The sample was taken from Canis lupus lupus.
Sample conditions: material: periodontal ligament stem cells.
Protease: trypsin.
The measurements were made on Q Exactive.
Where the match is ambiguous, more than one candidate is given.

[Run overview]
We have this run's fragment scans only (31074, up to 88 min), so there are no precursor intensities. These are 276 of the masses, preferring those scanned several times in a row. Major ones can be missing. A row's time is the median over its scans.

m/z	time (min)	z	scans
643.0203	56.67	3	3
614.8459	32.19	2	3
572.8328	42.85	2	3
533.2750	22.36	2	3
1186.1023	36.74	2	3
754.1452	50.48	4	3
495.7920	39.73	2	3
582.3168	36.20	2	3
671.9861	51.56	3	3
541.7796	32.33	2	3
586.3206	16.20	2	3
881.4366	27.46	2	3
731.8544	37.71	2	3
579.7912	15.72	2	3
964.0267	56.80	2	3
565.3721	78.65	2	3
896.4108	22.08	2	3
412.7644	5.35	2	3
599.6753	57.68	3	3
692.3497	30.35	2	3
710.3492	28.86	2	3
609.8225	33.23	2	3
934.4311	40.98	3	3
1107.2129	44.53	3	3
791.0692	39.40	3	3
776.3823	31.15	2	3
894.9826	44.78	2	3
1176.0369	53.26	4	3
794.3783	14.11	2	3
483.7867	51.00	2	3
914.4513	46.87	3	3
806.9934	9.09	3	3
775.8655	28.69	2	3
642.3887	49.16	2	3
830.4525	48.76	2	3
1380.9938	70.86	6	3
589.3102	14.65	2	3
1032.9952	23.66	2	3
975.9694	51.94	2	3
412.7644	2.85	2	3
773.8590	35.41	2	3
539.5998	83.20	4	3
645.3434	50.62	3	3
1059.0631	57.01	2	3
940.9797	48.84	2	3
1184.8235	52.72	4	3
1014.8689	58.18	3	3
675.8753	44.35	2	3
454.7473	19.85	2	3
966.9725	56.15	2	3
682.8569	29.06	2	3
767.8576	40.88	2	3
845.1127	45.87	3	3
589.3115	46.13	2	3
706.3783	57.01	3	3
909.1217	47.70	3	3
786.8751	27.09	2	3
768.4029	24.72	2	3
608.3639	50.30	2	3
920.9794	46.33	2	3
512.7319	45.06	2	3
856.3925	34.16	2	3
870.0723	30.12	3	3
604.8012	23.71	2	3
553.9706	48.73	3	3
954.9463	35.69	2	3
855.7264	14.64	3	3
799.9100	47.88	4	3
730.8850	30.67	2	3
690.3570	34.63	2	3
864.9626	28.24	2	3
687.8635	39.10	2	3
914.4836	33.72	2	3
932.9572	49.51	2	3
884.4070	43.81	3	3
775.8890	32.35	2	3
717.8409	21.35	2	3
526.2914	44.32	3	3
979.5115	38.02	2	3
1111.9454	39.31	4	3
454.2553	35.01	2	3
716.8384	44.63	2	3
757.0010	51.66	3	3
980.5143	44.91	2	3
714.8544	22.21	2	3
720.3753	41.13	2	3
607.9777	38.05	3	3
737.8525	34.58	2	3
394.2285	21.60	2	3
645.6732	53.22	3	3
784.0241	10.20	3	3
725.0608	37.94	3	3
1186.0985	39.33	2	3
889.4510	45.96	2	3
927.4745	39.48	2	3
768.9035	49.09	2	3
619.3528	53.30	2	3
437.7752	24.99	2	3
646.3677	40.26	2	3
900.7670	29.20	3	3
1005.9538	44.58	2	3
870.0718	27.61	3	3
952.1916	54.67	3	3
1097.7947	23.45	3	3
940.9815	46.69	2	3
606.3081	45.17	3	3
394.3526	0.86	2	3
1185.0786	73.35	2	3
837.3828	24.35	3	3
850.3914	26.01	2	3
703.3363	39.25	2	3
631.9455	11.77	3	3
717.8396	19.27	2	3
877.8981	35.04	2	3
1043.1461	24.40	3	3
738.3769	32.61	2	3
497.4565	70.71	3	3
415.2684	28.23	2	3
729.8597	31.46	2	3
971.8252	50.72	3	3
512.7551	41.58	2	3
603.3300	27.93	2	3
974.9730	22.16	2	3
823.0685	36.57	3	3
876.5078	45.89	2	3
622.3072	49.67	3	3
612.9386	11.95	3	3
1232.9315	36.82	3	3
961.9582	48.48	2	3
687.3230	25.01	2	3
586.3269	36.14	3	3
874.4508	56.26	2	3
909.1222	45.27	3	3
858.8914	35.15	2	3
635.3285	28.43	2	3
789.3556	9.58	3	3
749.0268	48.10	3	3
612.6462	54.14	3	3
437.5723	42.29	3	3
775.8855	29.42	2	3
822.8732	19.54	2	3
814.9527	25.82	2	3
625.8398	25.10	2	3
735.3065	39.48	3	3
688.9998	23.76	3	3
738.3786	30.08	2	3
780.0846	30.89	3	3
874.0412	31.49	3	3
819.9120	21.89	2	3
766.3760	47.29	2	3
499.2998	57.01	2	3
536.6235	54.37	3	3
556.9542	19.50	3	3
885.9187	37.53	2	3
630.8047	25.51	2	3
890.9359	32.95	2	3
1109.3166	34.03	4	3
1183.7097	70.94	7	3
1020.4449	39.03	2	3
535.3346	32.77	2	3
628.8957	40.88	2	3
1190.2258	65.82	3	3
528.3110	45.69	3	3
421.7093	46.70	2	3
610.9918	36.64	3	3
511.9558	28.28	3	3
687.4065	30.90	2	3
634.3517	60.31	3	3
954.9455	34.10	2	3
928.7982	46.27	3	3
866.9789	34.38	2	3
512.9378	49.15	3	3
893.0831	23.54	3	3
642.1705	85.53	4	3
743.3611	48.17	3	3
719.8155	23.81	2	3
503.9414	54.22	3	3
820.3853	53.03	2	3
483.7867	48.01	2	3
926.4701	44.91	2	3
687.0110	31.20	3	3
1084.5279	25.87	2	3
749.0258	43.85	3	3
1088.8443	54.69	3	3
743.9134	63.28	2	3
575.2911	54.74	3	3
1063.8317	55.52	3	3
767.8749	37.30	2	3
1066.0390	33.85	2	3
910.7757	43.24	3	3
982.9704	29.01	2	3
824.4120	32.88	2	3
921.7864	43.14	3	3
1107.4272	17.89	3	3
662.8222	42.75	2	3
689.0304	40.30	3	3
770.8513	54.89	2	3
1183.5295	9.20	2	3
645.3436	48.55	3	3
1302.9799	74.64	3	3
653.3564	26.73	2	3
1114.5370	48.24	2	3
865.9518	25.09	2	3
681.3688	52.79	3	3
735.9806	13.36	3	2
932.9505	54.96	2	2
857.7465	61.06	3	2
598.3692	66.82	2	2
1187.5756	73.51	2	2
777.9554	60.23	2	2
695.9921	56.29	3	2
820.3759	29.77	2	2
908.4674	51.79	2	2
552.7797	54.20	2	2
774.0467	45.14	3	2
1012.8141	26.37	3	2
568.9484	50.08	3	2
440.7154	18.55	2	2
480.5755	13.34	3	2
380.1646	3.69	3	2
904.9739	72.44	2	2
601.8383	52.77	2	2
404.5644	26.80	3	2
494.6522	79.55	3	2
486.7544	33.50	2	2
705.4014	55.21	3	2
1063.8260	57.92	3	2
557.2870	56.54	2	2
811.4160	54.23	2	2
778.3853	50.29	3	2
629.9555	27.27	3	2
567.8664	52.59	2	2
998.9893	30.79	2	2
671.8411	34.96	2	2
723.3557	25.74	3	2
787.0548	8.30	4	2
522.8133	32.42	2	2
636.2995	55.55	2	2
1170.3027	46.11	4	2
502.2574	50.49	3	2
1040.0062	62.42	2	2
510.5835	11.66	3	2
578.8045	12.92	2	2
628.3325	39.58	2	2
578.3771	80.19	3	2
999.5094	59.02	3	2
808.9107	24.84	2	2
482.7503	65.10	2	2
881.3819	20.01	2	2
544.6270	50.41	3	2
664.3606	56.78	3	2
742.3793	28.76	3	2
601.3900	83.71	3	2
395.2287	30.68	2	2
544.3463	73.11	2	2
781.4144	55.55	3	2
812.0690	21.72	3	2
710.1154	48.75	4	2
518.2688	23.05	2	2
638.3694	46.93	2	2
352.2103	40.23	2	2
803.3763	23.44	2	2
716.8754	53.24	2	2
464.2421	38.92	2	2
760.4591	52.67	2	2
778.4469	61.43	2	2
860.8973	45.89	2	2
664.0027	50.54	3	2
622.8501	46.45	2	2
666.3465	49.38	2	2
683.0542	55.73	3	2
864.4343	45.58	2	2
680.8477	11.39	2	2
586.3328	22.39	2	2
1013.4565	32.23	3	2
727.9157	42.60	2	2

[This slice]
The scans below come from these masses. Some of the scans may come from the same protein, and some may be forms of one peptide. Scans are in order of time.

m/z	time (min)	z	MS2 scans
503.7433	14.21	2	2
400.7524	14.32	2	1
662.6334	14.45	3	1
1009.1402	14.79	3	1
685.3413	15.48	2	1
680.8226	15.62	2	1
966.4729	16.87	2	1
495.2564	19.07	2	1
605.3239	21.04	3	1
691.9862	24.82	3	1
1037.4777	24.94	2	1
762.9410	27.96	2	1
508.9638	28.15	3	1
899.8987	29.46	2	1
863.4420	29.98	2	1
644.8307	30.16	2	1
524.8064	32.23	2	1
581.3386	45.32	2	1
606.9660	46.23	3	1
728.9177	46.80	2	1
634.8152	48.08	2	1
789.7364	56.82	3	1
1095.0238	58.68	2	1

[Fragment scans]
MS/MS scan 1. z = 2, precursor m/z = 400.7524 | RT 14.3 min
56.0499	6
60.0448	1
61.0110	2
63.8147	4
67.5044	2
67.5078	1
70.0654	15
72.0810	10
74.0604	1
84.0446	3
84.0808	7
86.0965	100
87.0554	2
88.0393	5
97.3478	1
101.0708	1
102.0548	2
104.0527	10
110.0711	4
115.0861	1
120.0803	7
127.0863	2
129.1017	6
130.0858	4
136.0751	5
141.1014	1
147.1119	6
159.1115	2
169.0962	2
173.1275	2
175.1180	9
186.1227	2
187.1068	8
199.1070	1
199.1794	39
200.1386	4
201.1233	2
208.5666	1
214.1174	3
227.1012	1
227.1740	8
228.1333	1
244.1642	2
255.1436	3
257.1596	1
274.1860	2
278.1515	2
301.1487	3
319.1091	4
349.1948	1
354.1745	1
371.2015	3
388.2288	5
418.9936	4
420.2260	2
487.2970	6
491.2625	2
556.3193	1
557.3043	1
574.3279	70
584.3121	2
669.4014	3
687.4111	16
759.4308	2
Proposed sequence: LLSVNVR
Reliability: secure, 99%
Source protein: Bifunctional glutamate/proline--tRNA ligase (EPRS1, A0A8P0SFT2)
Peaks accounted for: 175.1180 y1 +R | 274.1860 y2 +V | 388.2288 y3 +N | 487.2970 y4 +V | 574.3279 y5 +S | 687.4111 y6 +L | 227.1740 b2 +LL | 257.1596 y2-NH3 | 371.2015 y3-NH3 | 556.3193 y5-H2O | 557.3043 y5-NH3 | 669.4014 y6-H2O | 199.1794 a2 | 159.1115 internal SV-CO | 169.0962 internal SV-H2O | 173.1275 internal LS-CO | 186.1227 internal VN-CO | 187.1068 internal SV | 201.1233 internal LS | 214.1174 internal VN | 301.1487 internal SVN | 60.0448 S immonium | 72.0810 V immonium | 86.0965 L/I immonium | 87.0554 N immonium

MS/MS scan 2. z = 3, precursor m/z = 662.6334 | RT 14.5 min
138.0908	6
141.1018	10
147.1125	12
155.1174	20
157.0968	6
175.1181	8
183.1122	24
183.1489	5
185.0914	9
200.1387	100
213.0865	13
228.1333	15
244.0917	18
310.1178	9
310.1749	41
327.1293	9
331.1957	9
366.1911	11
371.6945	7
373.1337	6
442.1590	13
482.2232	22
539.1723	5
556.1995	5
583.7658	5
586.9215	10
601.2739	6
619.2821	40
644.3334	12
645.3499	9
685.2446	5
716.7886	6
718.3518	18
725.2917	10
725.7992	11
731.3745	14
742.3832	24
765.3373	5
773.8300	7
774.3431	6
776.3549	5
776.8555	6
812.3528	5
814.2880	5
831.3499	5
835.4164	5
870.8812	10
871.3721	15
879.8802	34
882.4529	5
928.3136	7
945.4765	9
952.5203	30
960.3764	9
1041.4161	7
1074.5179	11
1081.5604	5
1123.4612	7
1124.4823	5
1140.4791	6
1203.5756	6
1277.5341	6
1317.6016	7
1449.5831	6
Proposed sequence: NLPDNDNEENLVHGDYK
Reliability: secure, 99%
Source protein: Acyl-CoA dehydrogenase family member 11 (ACAD11, A0A8C0MKN4)
Peaks accounted for: 147.1125 y1 +K | 310.1749 y2 +Y | 482.2232 y4 +GD | 619.2821 y5 +H | 718.3518 y6 +V | 945.4765 y8 +NL | 1074.5179 y9 +E | 1317.6016 y11 +NE | 831.3499 y14++ +DND | 879.8802 y15++ +P | 586.9215 y15+++ | 228.1333 b2 +NL | 1041.4161 b9 | 601.2739 y5-H2O | 870.8812 y15-H2O++ | 871.3721 y15-NH3++ | 200.1387 a2 | 185.0914 internal PD-CO | 213.0865 internal PD | 244.0917 internal NE | 327.1293 internal PDN | 373.1337 internal NEE | 442.1590 internal PDND | 556.1995 internal PDNDN | 685.2446 internal PDNDNE

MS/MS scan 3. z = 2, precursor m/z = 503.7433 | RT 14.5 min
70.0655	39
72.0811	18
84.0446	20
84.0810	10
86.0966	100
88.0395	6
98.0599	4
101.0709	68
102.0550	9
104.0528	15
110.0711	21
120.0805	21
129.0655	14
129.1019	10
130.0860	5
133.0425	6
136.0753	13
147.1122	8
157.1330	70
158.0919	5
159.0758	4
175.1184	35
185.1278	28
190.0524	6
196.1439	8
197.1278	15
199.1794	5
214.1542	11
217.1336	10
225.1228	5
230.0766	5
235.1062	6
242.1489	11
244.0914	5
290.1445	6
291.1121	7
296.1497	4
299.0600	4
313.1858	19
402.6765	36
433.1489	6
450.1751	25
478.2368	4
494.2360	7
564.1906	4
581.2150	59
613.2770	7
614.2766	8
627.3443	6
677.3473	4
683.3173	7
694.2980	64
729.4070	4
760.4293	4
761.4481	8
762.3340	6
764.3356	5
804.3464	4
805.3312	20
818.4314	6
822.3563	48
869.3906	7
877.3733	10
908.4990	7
Proposed sequence: ALQIMC[Carbamidomethyl]DR
Reliability: secure, 99%
Source protein: Acyl-CoA dehydrogenase family member 11 (ACAD11, A0A8C0MKN4)
Peaks accounted for: 175.1184 y1 +R | 290.1445 y2 +D | 450.1751 y3 +C[Carbamidomethyl] | 581.2150 y4 +M | 291.1121 y4++ | 694.2980 y5 +I | 822.3563 y6 +Q | 185.1278 b2 +AL | 313.1858 b3 +Q | 158.0919 y1-NH3 | 433.1489 y3-NH3 | 564.1906 y4-NH3 | 804.3464 y6-H2O | 805.3312 y6-NH3 | 402.6765 y6-H2O++ | 157.1330 a2 | 214.1542 internal LQ-CO | 242.1489 internal LQ | 84.0446 Q-NH3 immonium | 86.0966 L/I immonium | 88.0395 D immonium | 101.0709 Q immonium | 104.0528 M immonium | 133.0425 C(cam) immonium

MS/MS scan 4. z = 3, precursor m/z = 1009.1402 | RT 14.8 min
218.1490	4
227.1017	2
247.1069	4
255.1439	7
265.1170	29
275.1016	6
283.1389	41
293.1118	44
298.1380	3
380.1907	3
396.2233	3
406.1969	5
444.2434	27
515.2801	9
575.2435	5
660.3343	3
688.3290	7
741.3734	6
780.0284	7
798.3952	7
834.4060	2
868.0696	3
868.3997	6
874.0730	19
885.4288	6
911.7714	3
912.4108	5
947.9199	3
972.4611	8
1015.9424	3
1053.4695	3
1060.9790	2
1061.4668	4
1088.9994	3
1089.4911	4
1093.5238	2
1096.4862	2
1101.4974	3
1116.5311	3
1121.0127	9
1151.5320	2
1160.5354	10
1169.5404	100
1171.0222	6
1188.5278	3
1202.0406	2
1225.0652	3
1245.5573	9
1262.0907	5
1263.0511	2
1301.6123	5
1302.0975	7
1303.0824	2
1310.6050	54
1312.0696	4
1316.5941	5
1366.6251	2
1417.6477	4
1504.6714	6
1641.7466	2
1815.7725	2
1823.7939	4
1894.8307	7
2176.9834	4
Proposed sequence: EYIPGQPPLSQSSHSTAGSESSGPEAPEAK
Reliability: secure, 99%
Source protein: Bifunctional glutamate/proline--tRNA ligase (EPRS1, A0A8P0SFT2)
Peaks accounted for: 218.1490 y2 +AK | 444.2434 y4 +PE | 515.2801 y5 +A | 741.3734 y7 +PE | 798.3952 y8 +G | 885.4288 y9 +S | 972.4611 y10 +S | 1101.4974 y11 +E | 1188.5278 y12 +S | 1245.5573 y13 +G | 1316.5941 y14 +A | 1417.6477 y15 +T | 1504.6714 y16 +S | 1641.7466 y17 +H | 1815.7725 y19 +SS | 1015.9424 y21++ +SQ | 1121.0127 y23++ +PL | 1169.5404 y24++ +P | 1262.0907 y26++ +GQ | 1310.6050 y27++ +P | 874.0730 y27+++ | 911.7714 y28+++ +I | 293.1118 b2 +EY | 406.1969 b3 +I | 688.3290 b6 +PGQ | 868.3997 y9-NH3 | 1160.5354 y24-H2O++ | 1225.0652 y25-NH3++ | 1301.6123 y27-H2O++ | 1302.0975 y27-NH3++ | 275.1016 b2-H2O | 265.1170 a2 | 660.3343 a6 | 227.1017 internal PE | 283.1389 internal PGQ | 298.1380 internal PEA | 380.1907 internal PGQP | 396.2233 internal IPGQ

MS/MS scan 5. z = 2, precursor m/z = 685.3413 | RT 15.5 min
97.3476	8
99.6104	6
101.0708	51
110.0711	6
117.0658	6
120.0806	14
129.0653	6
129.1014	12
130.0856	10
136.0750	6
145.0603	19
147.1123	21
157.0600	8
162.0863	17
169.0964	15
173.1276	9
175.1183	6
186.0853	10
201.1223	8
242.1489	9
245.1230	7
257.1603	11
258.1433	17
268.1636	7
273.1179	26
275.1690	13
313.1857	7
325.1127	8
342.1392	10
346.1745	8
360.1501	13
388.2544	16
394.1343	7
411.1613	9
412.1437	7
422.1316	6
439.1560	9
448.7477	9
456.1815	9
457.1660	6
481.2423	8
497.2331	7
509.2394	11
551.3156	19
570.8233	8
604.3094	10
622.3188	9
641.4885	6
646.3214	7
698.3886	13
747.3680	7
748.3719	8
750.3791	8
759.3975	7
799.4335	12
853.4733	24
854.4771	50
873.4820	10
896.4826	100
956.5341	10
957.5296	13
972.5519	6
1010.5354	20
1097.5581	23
Proposed sequence: SGQSNPTFYLQK
Reliability: secure, 99%
Source protein: Acyl-CoA dehydrogenase family member 11 (ACAD11, A0A8C0MKN4)
Peaks accounted for: 147.1123 y1 +K | 275.1690 y2 +Q | 388.2544 y3 +L | 551.3156 y4 +Y | 698.3886 y5 +F | 799.4335 y6 +T | 896.4826 y7 +P | 448.7477 y7++ | 1010.5354 y8 +N | 1097.5581 y9 +S | 145.0603 b2 +SG | 273.1179 b3 +Q | 360.1501 b4 +S | 129.1014 y1-H2O | 130.0856 y1-NH3 | 257.1603 y2-H2O | 258.1433 y2-NH3 | 604.3094 y10-H2O++ | 342.1392 b4-H2O | 456.1815 b5-H2O | 457.1660 b5-NH3 | 117.0658 a2 | 245.1230 a3 | 186.0853 internal GQ | 242.1489 internal LQ | 346.1745 internal PTF | 509.2394 internal PTFY | 622.3188 internal PTFYL | 750.3791 internal PTFYLQ | 101.0708 Q immonium | 120.0806 F immonium | 136.0750 Y immonium

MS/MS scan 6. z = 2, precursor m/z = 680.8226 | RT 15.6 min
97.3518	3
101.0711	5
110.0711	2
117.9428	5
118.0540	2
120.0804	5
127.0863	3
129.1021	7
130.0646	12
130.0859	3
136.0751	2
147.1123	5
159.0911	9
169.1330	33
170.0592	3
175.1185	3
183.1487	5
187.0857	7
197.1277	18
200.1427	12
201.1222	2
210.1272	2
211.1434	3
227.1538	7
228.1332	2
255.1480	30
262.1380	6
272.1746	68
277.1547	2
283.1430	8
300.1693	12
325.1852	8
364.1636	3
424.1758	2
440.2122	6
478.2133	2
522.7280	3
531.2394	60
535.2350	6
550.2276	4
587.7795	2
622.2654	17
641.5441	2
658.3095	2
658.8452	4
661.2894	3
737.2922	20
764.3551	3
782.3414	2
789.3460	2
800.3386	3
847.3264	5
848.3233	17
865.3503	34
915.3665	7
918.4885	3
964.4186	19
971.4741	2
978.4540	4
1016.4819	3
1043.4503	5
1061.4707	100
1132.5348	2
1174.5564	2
Proposed sequence: WLPVQDSGSEDK
Reliability: secure, 99%
Source protein: Signal peptidase complex subunit 1 (SPCS1, P83362)
Peaks accounted for: 147.1123 y1 +K | 262.1380 y2 +D | 478.2133 y4 +SE | 535.2350 y5 +G | 622.2654 y6 +S | 737.2922 y7 +D | 865.3503 y8 +Q | 964.4186 y9 +V | 1061.4707 y10 +P | 531.2394 y10++ | 1174.5564 y11 +L | 587.7795 y11++ | 300.1693 b2 +WL | 129.1021 y1-H2O | 130.0859 y1-NH3 | 848.3233 y8-NH3 | 424.1758 y8-H2O++ | 522.7280 y10-NH3++ | 272.1746 a2 | 169.1330 internal PV-CO | 183.1487 internal LP-CO | 197.1277 internal PV | 211.1434 internal LP | 228.1332 internal VQ | 325.1852 internal PVQ | 440.2122 internal PVQD | 101.0711 Q immonium | 159.0911 W immonium

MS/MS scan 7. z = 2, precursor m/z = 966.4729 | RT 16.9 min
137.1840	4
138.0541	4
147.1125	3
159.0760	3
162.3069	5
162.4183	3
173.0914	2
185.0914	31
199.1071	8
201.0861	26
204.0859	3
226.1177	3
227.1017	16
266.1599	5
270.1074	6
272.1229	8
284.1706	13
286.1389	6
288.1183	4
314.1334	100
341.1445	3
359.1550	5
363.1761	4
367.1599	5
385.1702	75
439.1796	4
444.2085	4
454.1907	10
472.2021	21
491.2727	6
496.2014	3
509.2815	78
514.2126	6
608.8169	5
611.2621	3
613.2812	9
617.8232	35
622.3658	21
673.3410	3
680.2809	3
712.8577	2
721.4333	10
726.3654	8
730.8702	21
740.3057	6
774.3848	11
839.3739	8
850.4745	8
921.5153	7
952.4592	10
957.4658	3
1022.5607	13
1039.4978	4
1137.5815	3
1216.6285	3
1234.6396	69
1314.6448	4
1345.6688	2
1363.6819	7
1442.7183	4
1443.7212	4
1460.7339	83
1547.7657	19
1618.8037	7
Proposed sequence: [Acetyl]-AAEASPEPDTAEVLPQHK
Reliability: secure, 99%
Source protein: Acyl-CoA dehydrogenase family member 11 (ACAD11, A0A8C0MKN4)
Peaks accounted for: 147.1125 y1 +K | 284.1706 y2 +H | 509.2815 y4 +PQ | 622.3658 y5 +L | 721.4333 y6 +V | 850.4745 y7 +E | 921.5153 y8 +A | 1022.5607 y9 +T | 1137.5815 y10 +D | 1234.6396 y11 +P | 617.8232 y11++ | 1363.6819 y12 +E | 1460.7339 y13 +P | 730.8702 y13++ | 1547.7657 y14 +S | 774.3848 y14++ | 1618.8037 y15 +A | 185.0914 b2 +[Acetyl]-AA | 314.1334 b3 +E | 385.1702 b4 +A | 472.2021 b5 +S | 266.1599 y2-H2O | 491.2727 y4-H2O | 1216.6285 y11-H2O | 608.8169 y11-H2O++ | 1345.6688 y12-H2O | 673.3410 y12-H2O++ | 1442.7183 y13-H2O | 367.1599 b4-H2O | 454.1907 b5-H2O | 680.2809 b7-H2O | 286.1389 a3 | 444.2085 a5 | 957.4658 parent-H2O++ | 159.0760 internal AS | 173.0914 internal TA | 199.1071 internal PE-CO | 201.0861 internal AE | 226.1177 internal PQ | 227.1017 internal PE | 270.1074 internal EAS-H2O | 272.1229 internal AEA | 288.1183 internal EAS | 359.1550 internal AEAS | 363.1761 internal PQH | 439.1796 internal PEPD | 514.2126 internal PDTAE | 611.2621 internal PEPDTA | 613.2812 internal PDTAEV | 1443.7212 y13-H2O 13C

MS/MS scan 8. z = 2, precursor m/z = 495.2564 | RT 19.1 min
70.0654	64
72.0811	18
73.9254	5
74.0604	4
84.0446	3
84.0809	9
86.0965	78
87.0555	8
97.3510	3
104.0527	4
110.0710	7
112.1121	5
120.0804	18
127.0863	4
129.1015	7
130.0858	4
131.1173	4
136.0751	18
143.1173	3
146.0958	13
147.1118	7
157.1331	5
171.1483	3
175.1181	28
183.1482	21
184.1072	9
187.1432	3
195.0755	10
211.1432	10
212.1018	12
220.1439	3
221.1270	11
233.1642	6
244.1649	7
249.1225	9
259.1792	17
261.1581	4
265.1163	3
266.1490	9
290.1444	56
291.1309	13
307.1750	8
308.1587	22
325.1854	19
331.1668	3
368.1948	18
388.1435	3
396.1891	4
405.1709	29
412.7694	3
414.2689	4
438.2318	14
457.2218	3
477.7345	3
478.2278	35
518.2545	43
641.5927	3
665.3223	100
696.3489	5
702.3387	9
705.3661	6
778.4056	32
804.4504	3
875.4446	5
Proposed sequence: NPLFLDDR
Reliability: secure, 99%
Source protein: Acid ceramidase (ASAH1, A0A8C0NVC1)
Peaks accounted for: 175.1181 y1 +R | 290.1444 y2 +D | 405.1709 y3 +D | 518.2545 y4 +L | 665.3223 y5 +F | 778.4056 y6 +L | 438.2318 y7++ +P | 212.1018 b2 +NP | 325.1854 b3 +L | 388.1435 y3-NH3 | 195.0755 b2-NH3 | 307.1750 b3-H2O | 308.1587 b3-NH3 | 87.0555 a1 | 184.1072 a2 | 183.1482 internal PL-CO | 211.1432 internal PL | 233.1642 internal LF-CO | 261.1581 internal LF | 70.0654 P immonium | 86.0965 L/I immonium | 120.0804 F immonium

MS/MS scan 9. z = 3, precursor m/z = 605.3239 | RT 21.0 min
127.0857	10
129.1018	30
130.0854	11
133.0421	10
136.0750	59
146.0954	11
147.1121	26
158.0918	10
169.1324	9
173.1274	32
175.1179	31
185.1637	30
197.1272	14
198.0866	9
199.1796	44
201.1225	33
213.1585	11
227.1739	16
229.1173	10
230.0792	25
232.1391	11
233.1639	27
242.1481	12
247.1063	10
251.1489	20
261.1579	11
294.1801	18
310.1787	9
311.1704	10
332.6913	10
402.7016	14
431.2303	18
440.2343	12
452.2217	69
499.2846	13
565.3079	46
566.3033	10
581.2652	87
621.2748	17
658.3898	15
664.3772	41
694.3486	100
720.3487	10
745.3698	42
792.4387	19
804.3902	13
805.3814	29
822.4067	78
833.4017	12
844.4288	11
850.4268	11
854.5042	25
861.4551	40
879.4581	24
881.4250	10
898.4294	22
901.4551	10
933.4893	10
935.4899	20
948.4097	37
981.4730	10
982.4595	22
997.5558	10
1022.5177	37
Proposed sequence: LHSLNVQSLQLEGYGR
Reliability: secure, 99%
Source protein: Acyl-CoA dehydrogenase family member 11 (ACAD11, A0A8C0MKN4)
Peaks accounted for: 175.1179 y1 +R | 232.1391 y2 +G | 452.2217 y4 +GY | 581.2652 y5 +E | 694.3486 y6 +L | 822.4067 y7 +Q | 935.4899 y8 +L | 1022.5177 y9 +S | 251.1489 b2 +LH | 565.3079 b5 +SLN | 664.3772 b6 +V | 332.6913 b6++ | 792.4387 b7 +Q | 879.4581 b8 +S | 440.2343 b8++ | 158.0918 y1-NH3 | 804.3902 y7-H2O | 805.3814 y7-NH3 | 402.7016 y7-H2O++ | 861.4551 b8-H2O | 431.2303 b8-H2O++ | 173.1274 internal SL-CO | 201.1225 internal SL | 242.1481 internal LQ | 136.0750 Y immonium

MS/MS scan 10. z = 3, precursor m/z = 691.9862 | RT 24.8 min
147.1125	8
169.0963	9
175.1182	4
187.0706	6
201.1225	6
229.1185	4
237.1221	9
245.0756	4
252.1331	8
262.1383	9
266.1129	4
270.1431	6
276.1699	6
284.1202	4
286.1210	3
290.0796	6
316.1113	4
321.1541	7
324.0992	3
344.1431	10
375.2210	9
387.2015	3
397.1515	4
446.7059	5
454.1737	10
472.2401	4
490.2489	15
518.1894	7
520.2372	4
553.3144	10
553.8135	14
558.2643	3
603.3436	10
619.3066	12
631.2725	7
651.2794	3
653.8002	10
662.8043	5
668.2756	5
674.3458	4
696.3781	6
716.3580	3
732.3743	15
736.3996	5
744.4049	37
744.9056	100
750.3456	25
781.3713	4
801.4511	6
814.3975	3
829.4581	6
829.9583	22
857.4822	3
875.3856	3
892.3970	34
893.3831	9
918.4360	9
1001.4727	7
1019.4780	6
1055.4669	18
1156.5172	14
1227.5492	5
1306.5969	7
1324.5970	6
Proposed sequence: FKEDVMPATYC[Carbamidomethyl]EIDLDK
Reliability: secure, 99%
Source protein: Transmembrane 9 superfamily member (TM9SF3, A0A8C0Z6H8)
Peaks accounted for: 147.1125 y1 +K | 262.1383 y2 +D | 375.2210 y3 +L | 490.2489 y4 +D | 732.3743 y6 +EI | 892.3970 y7 +C[Carbamidomethyl] | 446.7059 y7++ | 1055.4669 y8 +Y | 1156.5172 y9 +T | 1227.5492 y10 +A | 1324.5970 y11 +P | 662.8043 y11++ | 276.1699 b2 +FK | 520.2372 b4 +ED | 619.3066 b5 +V | 750.3456 b6 +M | 918.4360 b8 +PA | 1019.4780 b9 +T | 472.2401 y4-H2O | 875.3856 y7-NH3 | 1306.5969 y11-H2O | 653.8002 y11-H2O++ | 387.2015 b3-H2O | 1001.4727 b9-H2O | 169.0963 internal PA | 201.1225 internal ID-CO | 229.1185 internal ID | 245.0756 internal ED | 252.1331 internal PAT-H2O | 270.1431 internal PAT | 290.0796 internal C[Carbamidomethyl]E | 324.0992 internal YC[Carbamidomethyl] | 344.1431 internal EDV | 518.1894 internal C[Carbamidomethyl]EID

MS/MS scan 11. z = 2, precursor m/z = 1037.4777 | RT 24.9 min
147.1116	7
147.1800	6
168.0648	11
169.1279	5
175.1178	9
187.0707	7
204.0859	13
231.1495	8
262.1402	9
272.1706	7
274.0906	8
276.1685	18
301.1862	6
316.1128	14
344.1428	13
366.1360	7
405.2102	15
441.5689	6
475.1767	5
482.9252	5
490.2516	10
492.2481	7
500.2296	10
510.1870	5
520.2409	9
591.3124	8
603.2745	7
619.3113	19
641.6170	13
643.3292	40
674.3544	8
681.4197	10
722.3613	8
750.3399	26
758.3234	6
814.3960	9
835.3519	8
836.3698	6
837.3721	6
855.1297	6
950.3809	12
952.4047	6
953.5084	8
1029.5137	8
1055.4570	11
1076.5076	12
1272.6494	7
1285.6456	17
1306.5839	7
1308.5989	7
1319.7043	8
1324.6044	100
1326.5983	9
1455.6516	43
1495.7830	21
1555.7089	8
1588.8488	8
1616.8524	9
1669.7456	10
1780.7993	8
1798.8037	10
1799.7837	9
Same neutral mass as scan 10, at another charge and at about the same time. Recurring here: scan 10's b4, b5, b6, y1, y2, y4, y8 and y11.
Proposed sequence: FKEDVMPATYC[Carbamidomethyl]EIDLDK
Reliability: secure, 99%
Source protein: Transmembrane 9 superfamily member (TM9SF3, A0A8C0Z6H8)
Peaks accounted for: 147.1116 y1 +K | 262.1402 y2 +D | 490.2516 y4 +DL | 1055.4570 y8 | 1324.6044 y11 +PAT | 1455.6516 y12 +M | 1669.7456 y14 +DV | 1798.8037 y15 +E | 276.1685 b2 +FK | 405.2102 b3 +E | 520.2409 b4 +D | 619.3113 b5 +V | 750.3399 b6 +M | 1306.5839 y11-H2O | 1780.7993 y15-H2O | 492.2481 a4 | 591.3124 a5 | 344.1428 internal EDV

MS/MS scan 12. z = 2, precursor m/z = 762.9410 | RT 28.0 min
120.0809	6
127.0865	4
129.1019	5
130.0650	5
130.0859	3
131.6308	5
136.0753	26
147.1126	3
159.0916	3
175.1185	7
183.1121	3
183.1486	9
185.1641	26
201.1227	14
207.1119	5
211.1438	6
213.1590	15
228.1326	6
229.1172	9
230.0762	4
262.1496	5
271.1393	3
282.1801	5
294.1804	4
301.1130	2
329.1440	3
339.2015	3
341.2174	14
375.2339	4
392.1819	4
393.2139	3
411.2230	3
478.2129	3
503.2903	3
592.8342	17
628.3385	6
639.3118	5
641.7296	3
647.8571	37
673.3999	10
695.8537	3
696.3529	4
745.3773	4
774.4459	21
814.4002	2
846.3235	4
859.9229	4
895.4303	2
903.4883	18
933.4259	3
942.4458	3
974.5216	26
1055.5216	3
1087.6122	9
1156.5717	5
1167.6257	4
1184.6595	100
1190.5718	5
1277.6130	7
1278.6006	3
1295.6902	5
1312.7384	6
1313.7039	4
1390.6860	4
Proposed sequence: IVQPLAETGLQLSR
Reliability: secure, 99%
Source protein: Acyl-CoA dehydrogenase family member 11 (ACAD11, A0A8C0MKN4)
Peaks accounted for: 175.1185 y1 +R | 262.1496 y2 +S | 375.2339 y3 +L | 503.2903 y4 +Q | 673.3999 y6 +GL | 774.4459 y7 +T | 903.4883 y8 +E | 974.5216 y9 +A | 1087.6122 y10 +L | 1184.6595 y11 +P | 592.8342 y11++ | 213.1590 b2 +IV | 341.2174 b3 +Q | 1167.6257 y11-NH3 | 1295.6902 y12-NH3 | 647.8571 y12-H2O++ | 185.1641 a2 | 183.1121 internal LS-H2O | 183.1486 internal PL-CO | 201.1227 internal LS | 211.1438 internal PL | 228.1326 internal VQ | 282.1801 internal PLA | 339.2015 internal QPL | 411.2230 internal PLAE

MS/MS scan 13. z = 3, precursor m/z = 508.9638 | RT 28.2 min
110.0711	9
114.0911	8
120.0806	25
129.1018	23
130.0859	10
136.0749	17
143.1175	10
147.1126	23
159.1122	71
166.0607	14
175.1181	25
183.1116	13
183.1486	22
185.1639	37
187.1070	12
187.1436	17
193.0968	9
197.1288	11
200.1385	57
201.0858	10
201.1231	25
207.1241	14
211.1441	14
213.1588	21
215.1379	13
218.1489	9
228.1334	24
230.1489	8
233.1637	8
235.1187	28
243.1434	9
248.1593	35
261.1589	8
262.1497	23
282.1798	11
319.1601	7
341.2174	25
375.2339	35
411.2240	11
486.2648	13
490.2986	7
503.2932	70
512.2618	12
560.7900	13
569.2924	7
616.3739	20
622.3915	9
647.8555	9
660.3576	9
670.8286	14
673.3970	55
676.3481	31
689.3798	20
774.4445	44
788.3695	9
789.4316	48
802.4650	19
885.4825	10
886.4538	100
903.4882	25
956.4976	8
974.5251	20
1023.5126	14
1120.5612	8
Same neutral mass as scan 12, at another charge and at about the same time. Recurring here: that scan's y1, y2, y3, y4, y6, y7, y8 and y9.
Proposed sequence: IVQPLAETGLQLSR
Reliability: secure, 99%
Source protein: Acyl-CoA dehydrogenase family member 11 (ACAD11, A0A8C0MKN4)
Peaks accounted for: 175.1181 y1 +R | 262.1497 y2 +S | 375.2339 y3 +L | 503.2932 y4 +Q | 616.3739 y5 +L | 673.3970 y6 +G | 774.4445 y7 +T | 903.4882 y8 +E | 974.5251 y9 +A | 213.1588 b2 +IV | 341.2174 b3 +Q | 622.3915 b6 +PLA | 486.2648 y4-NH3 | 243.1434 y4-H2O++ | 885.4825 y8-H2O | 886.4538 y8-NH3 | 647.8555 y12-H2O++ | 185.1639 a2 | 183.1116 internal LS-H2O | 183.1486 internal PL-CO | 200.1385 internal VQ-CO | 201.0858 internal AE | 201.1231 internal LS | 211.1441 internal PL | 228.1334 internal VQ | 282.1798 internal PLA | 411.2240 internal PLAE | 569.2924 internal PLAETG

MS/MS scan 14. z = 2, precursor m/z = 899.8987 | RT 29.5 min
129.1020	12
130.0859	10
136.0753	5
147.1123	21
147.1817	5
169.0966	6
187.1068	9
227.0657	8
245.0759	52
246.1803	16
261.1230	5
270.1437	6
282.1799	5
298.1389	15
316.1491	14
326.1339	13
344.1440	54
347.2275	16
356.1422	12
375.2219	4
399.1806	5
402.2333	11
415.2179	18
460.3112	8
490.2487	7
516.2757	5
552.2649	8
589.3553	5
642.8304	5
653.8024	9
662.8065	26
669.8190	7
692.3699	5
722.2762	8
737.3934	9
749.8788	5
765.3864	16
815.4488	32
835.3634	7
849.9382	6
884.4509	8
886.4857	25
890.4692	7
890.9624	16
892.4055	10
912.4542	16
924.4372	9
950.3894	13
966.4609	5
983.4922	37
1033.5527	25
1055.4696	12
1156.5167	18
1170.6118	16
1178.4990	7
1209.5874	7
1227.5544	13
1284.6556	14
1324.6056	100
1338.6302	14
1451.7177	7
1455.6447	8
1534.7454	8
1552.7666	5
Compared with scan 10, the neutral mass is about 275.15 Da lighter. Recurring here: that scan's y3, y4, y7, y8, y9, y10, y11 and y11++. Moved by the same mass: that scan's b4 to 245.0759 (b2 here), b5 to 344.1440 (b3 here).
Proposed sequence: EDVMPATYC[Carbamidomethyl]EIDLDK
Reliability: secure, 99%
Source protein: Transmembrane 9 superfamily member (TM9SF3, A0A8C0Z6H8)
Peaks accounted for: 147.1123 y1 +K | 375.2219 y3 +LD | 490.2487 y4 +D | 892.4055 y7 +C[Carbamidomethyl]EI | 1055.4696 y8 +Y | 1156.5167 y9 +T | 1227.5544 y10 +A | 1324.6056 y11 +P | 662.8065 y11++ | 1455.6447 y12 +M | 245.0759 b2 +ED | 344.1440 b3 +V | 129.1020 y1-H2O | 130.0859 y1-NH3 | 653.8024 y11-H2O++ | 227.0657 b2-H2O | 326.1339 b3-H2O | 316.1491 a3 | 169.0966 internal PA | 270.1437 internal PAT | 722.2762 internal PATYC[Carbamidomethyl]E | 136.0753 Y immonium
Likely interfering peptide: VSLDVNHFAPEELTVK, 2+, precursor 899.47. Ions: 187.1068 b2 | 246.1803 y2 | 347.2275 y3 | 415.2179 b4 | 460.3112 y4 | 589.3553 y5 | 765.3864 b7 | 815.4488 y7 | 886.4857 y8 | 912.4542 b8 | 983.4922 b9 | 1033.5527 y9 | 1170.6118 y10 | 1209.5874 b11 | 1284.6556 y11 | 1338.6302 b12 | 1451.7177 b13 | 1552.7666 b14

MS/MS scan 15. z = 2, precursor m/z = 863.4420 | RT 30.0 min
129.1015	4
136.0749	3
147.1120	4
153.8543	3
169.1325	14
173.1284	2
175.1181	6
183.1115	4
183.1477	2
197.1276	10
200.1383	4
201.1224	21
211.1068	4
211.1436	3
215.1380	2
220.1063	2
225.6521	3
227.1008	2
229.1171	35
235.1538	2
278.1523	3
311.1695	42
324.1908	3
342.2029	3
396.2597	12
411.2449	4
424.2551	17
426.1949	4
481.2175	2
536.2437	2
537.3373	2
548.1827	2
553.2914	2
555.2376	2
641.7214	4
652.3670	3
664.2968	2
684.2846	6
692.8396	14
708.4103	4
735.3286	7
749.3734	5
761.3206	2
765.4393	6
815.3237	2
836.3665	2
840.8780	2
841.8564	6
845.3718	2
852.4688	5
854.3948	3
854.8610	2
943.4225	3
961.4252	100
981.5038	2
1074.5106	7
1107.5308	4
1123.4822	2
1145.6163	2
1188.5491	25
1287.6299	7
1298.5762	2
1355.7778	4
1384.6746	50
Proposed sequence: EVIPVNIPEAQEEMK
Reliability: secure, 99%
Source protein: Bifunctional glutamate/proline--tRNA ligase (EPRS1, A0A8P0SFT2)
Peaks accounted for: 147.1120 y1 +K | 278.1523 y2 +M | 536.2437 y4 +EE | 664.2968 y5 +Q | 735.3286 y6 +A | 961.4252 y8 +PE | 481.2175 y8++ | 1074.5106 y9 +I | 1188.5491 y10 +N | 1287.6299 y11 +V | 1384.6746 y12 +P | 692.8396 y12++ | 749.3734 y13++ +I | 229.1171 b2 +EV | 342.2029 b3 +I | 652.3670 b6 +PVN | 765.4393 b7 +I | 129.1015 y1-H2O | 943.4225 y8-H2O | 211.1068 b2-H2O | 324.1908 b3-H2O | 201.1224 a2 | 169.1325 internal PV-CO | 183.1477 internal IP-CO | 197.1276 internal PV | 211.1436 internal IP | 227.1008 internal PE | 311.1695 internal PVN | 424.2551 internal IPVN | 426.1949 internal PEAQ | 555.2376 internal PEAQE | 684.2846 internal PEAQEE

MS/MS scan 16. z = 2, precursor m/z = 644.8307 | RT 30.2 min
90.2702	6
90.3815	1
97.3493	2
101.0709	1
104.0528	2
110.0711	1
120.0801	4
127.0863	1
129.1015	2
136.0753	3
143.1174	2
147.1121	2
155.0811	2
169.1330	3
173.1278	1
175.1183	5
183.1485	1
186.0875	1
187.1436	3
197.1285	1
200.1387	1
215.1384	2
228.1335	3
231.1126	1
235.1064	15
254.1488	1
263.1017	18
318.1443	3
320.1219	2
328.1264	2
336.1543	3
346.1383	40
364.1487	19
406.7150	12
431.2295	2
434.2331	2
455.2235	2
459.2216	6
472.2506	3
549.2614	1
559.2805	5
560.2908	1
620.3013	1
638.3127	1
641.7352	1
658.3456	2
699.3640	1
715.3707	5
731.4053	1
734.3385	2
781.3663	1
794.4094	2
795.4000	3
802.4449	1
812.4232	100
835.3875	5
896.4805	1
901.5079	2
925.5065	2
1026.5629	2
Proposed sequence: DFTIPGVSPAER
Reliability: secure, 99%
Source protein: Acyl-CoA dehydrogenase family member 11 (ACAD11, A0A8C0MKN4)
Peaks accounted for: 175.1183 y1 +R | 472.2506 y4 +PAE | 559.2805 y5 +S | 658.3456 y6 +V | 715.3707 y7 +G | 812.4232 y8 +P | 406.7150 y8++ | 925.5065 y9 +I | 1026.5629 y10 +T | 263.1017 b2 +DF | 364.1487 b3 +T | 455.2235 y4-NH3 | 794.4094 y8-H2O | 795.4000 y8-NH3 | 346.1383 b3-H2O | 459.2216 b4-H2O | 235.1064 a2 | 336.1543 a3 | 127.0863 internal PG-CO | 155.0811 internal PG | 187.1436 internal TI-CO | 197.1285 internal TI-H2O | 215.1384 internal TI | 254.1488 internal PGV | 120.0801 F immonium

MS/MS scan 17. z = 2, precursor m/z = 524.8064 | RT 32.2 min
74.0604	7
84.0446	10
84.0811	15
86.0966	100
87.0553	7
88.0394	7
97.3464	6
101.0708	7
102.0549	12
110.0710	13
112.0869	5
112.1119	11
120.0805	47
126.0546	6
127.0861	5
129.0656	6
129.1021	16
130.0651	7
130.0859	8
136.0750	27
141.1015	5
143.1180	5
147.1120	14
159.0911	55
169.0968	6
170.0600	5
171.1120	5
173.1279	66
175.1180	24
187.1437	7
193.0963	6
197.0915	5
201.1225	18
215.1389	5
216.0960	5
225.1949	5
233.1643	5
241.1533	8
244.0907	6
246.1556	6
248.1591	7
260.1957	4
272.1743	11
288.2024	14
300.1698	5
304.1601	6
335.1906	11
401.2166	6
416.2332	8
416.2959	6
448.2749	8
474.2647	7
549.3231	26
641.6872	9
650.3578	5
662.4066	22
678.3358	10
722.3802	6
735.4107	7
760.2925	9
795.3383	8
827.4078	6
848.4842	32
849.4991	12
Proposed sequence: SLWITLSTK
Reliability: secure, 99%
Source protein: Sodium- and chloride-dependent taurine transporter (SLC6A6, Q00589)
Peaks accounted for: 147.1120 y1 +K | 248.1591 y2 +T | 335.1906 y3 +S | 448.2749 y4 +L | 549.3231 y5 +T | 662.4066 y6 +I | 848.4842 y7 +W | 201.1225 b2 +SL | 129.1021 y1-H2O | 130.0859 y1-NH3 | 416.2332 y7-NH3++ | 173.1279 a2 | 187.1437 internal IT-CO | 215.1389 internal IT | 272.1743 internal LW-CO | 300.1698 internal LW | 401.2166 internal WIT | 74.0604 T immonium | 84.0811 K-NH3 immonium | 86.0966 L/I immonium | 159.0911 W immonium

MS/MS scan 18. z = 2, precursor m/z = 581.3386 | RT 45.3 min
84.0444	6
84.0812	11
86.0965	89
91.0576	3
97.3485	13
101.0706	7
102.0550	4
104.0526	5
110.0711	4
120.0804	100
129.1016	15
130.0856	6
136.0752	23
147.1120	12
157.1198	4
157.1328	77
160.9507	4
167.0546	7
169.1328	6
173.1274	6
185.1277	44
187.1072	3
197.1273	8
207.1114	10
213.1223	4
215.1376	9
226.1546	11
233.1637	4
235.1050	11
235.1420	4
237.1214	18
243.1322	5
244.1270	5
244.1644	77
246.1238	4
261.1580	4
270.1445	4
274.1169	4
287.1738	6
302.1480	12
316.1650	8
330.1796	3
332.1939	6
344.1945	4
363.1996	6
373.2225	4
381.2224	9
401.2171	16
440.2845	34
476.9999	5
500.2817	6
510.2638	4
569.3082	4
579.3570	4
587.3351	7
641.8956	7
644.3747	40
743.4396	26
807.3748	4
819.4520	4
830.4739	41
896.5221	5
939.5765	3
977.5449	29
Proposed sequence: ALFSVGFPVPK
Reliability: secure, 99%
Source protein: Acyl-CoA dehydrogenase family member 11 (ACAD11, A0A8C0MKN4)
Peaks accounted for: 147.1120 y1 +K | 244.1644 y2 +P | 440.2845 y4 +PV | 644.3747 y6 +GF | 743.4396 y7 +V | 830.4739 y8 +S | 977.5449 y9 +F | 185.1277 b2 +AL | 332.1939 b3 +F | 129.1016 y1-H2O | 130.0856 y1-NH3 | 226.1546 y2-H2O | 401.2171 b4-H2O | 500.2817 b5-H2O | 157.1328 a2 | 169.1328 internal PV-CO | 187.1072 internal SV | 197.1273 internal PV | 207.1114 internal FS-CO | 233.1637 internal LF-CO | 235.1050 internal FS | 244.1270 internal SVG | 261.1580 internal LF | 302.1480 internal GFP | 344.1945 internal FPV | 84.0812 K-NH3 immonium | 86.0965 L/I immonium | 120.0804 F immonium

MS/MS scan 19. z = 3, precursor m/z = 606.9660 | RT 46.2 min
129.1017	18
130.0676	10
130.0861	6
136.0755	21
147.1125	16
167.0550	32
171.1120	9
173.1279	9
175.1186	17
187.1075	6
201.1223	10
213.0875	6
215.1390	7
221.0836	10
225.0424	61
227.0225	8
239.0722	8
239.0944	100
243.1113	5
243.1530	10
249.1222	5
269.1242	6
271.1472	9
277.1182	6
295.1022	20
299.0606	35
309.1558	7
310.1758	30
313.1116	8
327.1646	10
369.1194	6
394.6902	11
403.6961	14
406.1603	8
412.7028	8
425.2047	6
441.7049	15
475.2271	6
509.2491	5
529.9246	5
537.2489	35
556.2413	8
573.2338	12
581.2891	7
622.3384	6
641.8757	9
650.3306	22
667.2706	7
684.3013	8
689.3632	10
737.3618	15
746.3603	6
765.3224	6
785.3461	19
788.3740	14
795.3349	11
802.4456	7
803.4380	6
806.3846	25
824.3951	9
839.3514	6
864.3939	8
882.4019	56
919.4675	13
Proposed sequence: [Delta:H(2)C(2)]-MLEHLSSLPTQMDYK
Reliability: probable, 85%
Source protein: Signal peptidase complex subunit 1 (SPCS1, P83362)
Peaks accounted for: 147.1125 y1 +K | 310.1758 y2 +Y | 425.2047 y3 +D | 556.2413 y4 +M | 684.3013 y5 +Q | 785.3461 y6 +T | 882.4019 y7 +P | 441.7049 y7++ | 271.1472 b2 +[Delta:H(2)C(2)]-ML | 537.2489 b4 +EH | 269.1242 b4++ | 650.3306 b5 +L | 737.3618 b6 +S | 824.3951 b7 +S | 412.7028 b7++ | 129.1017 y1-H2O | 130.0861 y1-NH3 | 667.2706 y5-NH3 | 864.3939 y7-H2O | 806.3846 b7-H2O | 403.6961 b7-H2O++ | 919.4675 b8-H2O | 130.0676 a1 | 243.1530 a2 | 622.3384 a5 | 173.1279 internal LS-CO | 201.1223 internal LS | 309.1558 internal PTQ-H2O | 327.1646 internal PTQ | 573.2338 internal PTQMD | 136.0755 Y immonium

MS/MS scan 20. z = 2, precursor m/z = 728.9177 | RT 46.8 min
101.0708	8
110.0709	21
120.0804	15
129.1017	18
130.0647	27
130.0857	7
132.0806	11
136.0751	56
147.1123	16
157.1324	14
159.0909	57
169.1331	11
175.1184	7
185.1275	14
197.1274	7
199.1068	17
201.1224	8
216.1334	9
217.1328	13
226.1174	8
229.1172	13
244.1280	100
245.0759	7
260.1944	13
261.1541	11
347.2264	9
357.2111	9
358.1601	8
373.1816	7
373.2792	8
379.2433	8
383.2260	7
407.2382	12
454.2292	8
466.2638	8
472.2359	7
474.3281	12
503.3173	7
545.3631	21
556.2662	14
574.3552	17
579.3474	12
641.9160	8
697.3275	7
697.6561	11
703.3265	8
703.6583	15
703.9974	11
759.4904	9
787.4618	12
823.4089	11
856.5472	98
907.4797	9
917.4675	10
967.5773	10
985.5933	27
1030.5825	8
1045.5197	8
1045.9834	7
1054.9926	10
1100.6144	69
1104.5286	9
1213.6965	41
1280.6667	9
Proposed sequence: SGVLDEPTIATILK
Reliability: secure, 99%
Source protein: Serine/threonine-protein kinase OSR1 (OXSR1, A0A8P0NZQ8)
Peaks accounted for: 147.1123 y1 +K | 260.1944 y2 +L | 373.2792 y3 +I | 474.3281 y4 +T | 545.3631 y5 +A | 759.4904 y7 +TI | 856.5472 y8 +P | 985.5933 y9 +E | 1100.6144 y10 +D | 1213.6965 y11 +L | 244.1280 b3 +SGV | 357.2111 b4 +L | 472.2359 b5 +D | 129.1017 y1-H2O | 130.0857 y1-NH3 | 967.5773 y9-H2O | 226.1174 b3-H2O | 454.2292 b5-H2O | 216.1334 a3 | 157.1324 internal IA-CO | 185.1275 internal IA | 199.1068 internal PT | 201.1224 internal LD-CO | 229.1172 internal LD | 245.0759 internal DE | 358.1601 internal LDE | 383.2260 internal PTIA

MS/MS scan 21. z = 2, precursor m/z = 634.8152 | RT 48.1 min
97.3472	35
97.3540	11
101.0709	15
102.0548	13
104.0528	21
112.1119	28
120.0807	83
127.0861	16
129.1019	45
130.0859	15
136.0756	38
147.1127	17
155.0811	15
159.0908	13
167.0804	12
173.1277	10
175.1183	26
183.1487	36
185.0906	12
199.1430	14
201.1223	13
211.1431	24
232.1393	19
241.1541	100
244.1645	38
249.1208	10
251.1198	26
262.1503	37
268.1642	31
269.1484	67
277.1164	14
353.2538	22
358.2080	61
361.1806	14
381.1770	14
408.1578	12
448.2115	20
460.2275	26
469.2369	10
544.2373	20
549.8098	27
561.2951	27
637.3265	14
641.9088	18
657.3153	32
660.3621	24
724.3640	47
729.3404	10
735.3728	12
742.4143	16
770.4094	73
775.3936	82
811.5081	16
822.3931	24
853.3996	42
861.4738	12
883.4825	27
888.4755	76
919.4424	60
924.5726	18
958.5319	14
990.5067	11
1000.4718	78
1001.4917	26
Proposed sequence: MFEIIFEDPK
Reliability: probable, 90%
Source protein: Bifunctional glutamate/proline--tRNA ligase (EPRS1, A0A8P0SFT2)
Peaks accounted for: 147.1127 y1 +K | 244.1645 y2 +P | 861.4738 y7 | 990.5067 y8 +E | 408.1578 b3 +MFE | 129.1019 y1-H2O | 130.0859 y1-NH3 | 251.1198 a2 | 102.0548 E immonium | 104.0528 M immonium | 120.0807 F immonium
Likely interfering peptide: LGPLLDVLADSR, 2+, precursor 634.87. Ions: 175.1183 y1 | 262.1503 y2 | 268.1642 b3 | 448.2115 y4 | 561.2951 y5 | 660.3621 y6 | 775.3936 y7 | 888.4755 y8

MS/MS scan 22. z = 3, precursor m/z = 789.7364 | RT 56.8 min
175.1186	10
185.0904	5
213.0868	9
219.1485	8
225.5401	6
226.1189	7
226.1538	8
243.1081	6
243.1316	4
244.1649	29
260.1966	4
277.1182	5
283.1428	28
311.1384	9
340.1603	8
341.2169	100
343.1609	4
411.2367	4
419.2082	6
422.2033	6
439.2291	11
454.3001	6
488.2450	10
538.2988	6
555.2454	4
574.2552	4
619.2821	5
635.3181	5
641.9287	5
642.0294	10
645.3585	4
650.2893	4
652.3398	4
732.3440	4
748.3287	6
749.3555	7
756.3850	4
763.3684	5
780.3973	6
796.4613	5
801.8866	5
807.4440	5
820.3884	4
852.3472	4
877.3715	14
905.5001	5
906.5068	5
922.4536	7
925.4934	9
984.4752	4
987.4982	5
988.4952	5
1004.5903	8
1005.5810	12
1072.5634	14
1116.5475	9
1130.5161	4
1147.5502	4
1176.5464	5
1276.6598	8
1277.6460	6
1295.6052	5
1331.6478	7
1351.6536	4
Proposed sequence: YFPAGNVVNQGFFEENVLPPK picked at isotope +1
Reliability: secure, 98%
Source protein: Golgi-associated plant pathogenesis-related protein 1 (CLTA, A0A8C0SKS9)
Peaks accounted for: 244.1649 y2 +PK | 341.2169 y3 +P | 454.3001 y4 +L | 796.4613 y7 +ENV | 925.4934 y8 +E | 1072.5634 y9 +F | 1276.6598 y11 +GF | 311.1384 b2 +YF | 650.2893 b6 | 749.3555 b7 +V | 1147.5502 b11 | 226.1538 y2-H2O | 1130.5161 b11-NH3 | 283.1428 a2 | 226.1189 internal PAG | 243.1081 internal NQ | 277.1182 internal FE | 340.1603 internal PAGN | 343.1609 internal ENV | 439.2291 internal PAGNV | 538.2988 internal PAGNVV

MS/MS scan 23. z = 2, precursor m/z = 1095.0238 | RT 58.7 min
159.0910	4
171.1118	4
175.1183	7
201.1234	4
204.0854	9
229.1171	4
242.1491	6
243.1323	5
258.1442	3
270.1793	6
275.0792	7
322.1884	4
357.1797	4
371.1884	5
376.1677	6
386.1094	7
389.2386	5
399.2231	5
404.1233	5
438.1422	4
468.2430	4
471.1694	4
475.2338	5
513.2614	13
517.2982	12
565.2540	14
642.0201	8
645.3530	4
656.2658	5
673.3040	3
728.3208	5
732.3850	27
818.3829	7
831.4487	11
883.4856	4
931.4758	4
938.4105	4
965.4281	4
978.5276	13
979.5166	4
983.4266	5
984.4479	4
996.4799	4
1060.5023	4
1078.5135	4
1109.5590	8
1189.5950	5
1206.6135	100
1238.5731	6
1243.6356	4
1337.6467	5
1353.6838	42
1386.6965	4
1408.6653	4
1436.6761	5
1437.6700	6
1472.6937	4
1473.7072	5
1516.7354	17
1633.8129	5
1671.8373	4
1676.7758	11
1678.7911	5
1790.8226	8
Proposed sequence: LGVENC[Carbamidomethyl]YFPMFVSQGALEK
Reliability: secure, 99%
Source protein: Bifunctional glutamate/proline--tRNA ligase (EPRS1, A0A8P0SFT2)
Peaks accounted for: 389.2386 y3 +LEK | 517.2982 y5 +GA | 645.3530 y6 +Q | 732.3850 y7 +S | 831.4487 y8 +V | 978.5276 y9 +F | 1109.5590 y10 +M | 1206.6135 y11 +P | 1353.6838 y12 +F | 1516.7354 y13 +Y | 1676.7758 y14 +C[Carbamidomethyl] | 1790.8226 y15 +N | 171.1118 b2 +LG | 270.1793 b3 +V | 399.2231 b4 +E | 513.2614 b5 +N | 673.3040 b6 +C[Carbamidomethyl] | 983.4266 b8 +YF | 258.1442 y2-H2O | 1189.5950 y11-NH3 | 656.2658 b6-NH3 | 965.4281 b8-H2O | 201.1234 internal VE-CO | 229.1171 internal VE | 242.1491 internal GAL | 243.1323 internal LE | 275.0792 internal NC[Carbamidomethyl] | 371.1884 internal GALE | 376.1677 internal FPM | 386.1094 internal ENC[Carbamidomethyl]-H2O | 404.1233 internal ENC[Carbamidomethyl] | 438.1422 internal NC[Carbamidomethyl]Y | 471.1694 internal C[Carbamidomethyl]YF | 475.2338 internal PMFV

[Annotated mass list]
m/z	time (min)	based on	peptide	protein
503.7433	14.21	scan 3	ALQIMC[Carbamidomethyl]DR	ACAD11
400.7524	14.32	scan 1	LLSVNVR	EPRS1
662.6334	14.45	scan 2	NLPDNDNEENLVHGDYK	ACAD11
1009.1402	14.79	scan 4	EYIPGQPPLSQSSHSTAGSESSGPEAPEAK	EPRS1
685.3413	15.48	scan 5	SGQSNPTFYLQK	ACAD11
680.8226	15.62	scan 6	WLPVQDSGSEDK	SPCS1
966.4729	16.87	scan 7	[Acetyl]-AAEASPEPDTAEVLPQHK	ACAD11
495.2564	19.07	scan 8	NPLFLDDR	ASAH1
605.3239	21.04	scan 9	LHSLNVQSLQLEGYGR	ACAD11
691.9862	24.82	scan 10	FKEDVMPATYC[Carbamidomethyl]EIDLDK	TM9SF3
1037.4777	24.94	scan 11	FKEDVMPATYC[Carbamidomethyl]EIDLDK	TM9SF3
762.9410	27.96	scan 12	IVQPLAETGLQLSR	ACAD11
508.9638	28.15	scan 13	IVQPLAETGLQLSR	ACAD11
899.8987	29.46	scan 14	EDVMPATYC[Carbamidomethyl]EIDLDK	TM9SF3
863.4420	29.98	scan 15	EVIPVNIPEAQEEMK	EPRS1
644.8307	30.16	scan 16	DFTIPGVSPAER	ACAD11
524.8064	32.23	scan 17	SLWITLSTK	SLC6A6
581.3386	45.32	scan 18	ALFSVGFPVPK	ACAD11
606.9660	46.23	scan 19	[Delta:H(2)C(2)]-MLEHLSSLPTQMDYK	SPCS1
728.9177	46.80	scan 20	SGVLDEPTIATILK	OXSR1
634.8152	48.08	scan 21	MFEIIFEDPK	EPRS1
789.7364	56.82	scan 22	YFPAGNVVNQGFFEENVLPPK picked at isotope +1	CLTA
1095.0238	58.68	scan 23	LGVENC[Carbamidomethyl]YFPMFVSQGALEK	EPRS1

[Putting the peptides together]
- Scans 1, 4, 15, 21 and 23: 5 peptides of Bifunctional glutamate/proline--tRNA ligase (EPRS1, A0A8P0SFT2). These scans cover residues 514-528, 870-899, 1068-1086, 1248-1257 and 1331-1337 of its 1509 residues.
- Scans 2, 3, 5, 7, 9, 12, 13, 16 and 18: 8 peptides of Acyl-CoA dehydrogenase family member 11 (ACAD11, A0A8C0MKN4). These scans cover residues 2-19, 51-62, 93-103, 131-142, 156-171, 208-224, 344-357 and 647-654 of its 781 residues.
- Scans 6 and 19: 2 peptides of Signal peptidase complex subunit 1 (SPCS1, P83362). These scans cover residues 1-15 and 77-88 of its 102 residues.
- Scans 10, 11 and 14: 2 peptides of Transmembrane 9 superfamily member (TM9SF3, A0A8C0Z6H8). These scans cover residues 96-112 of its 587 residues.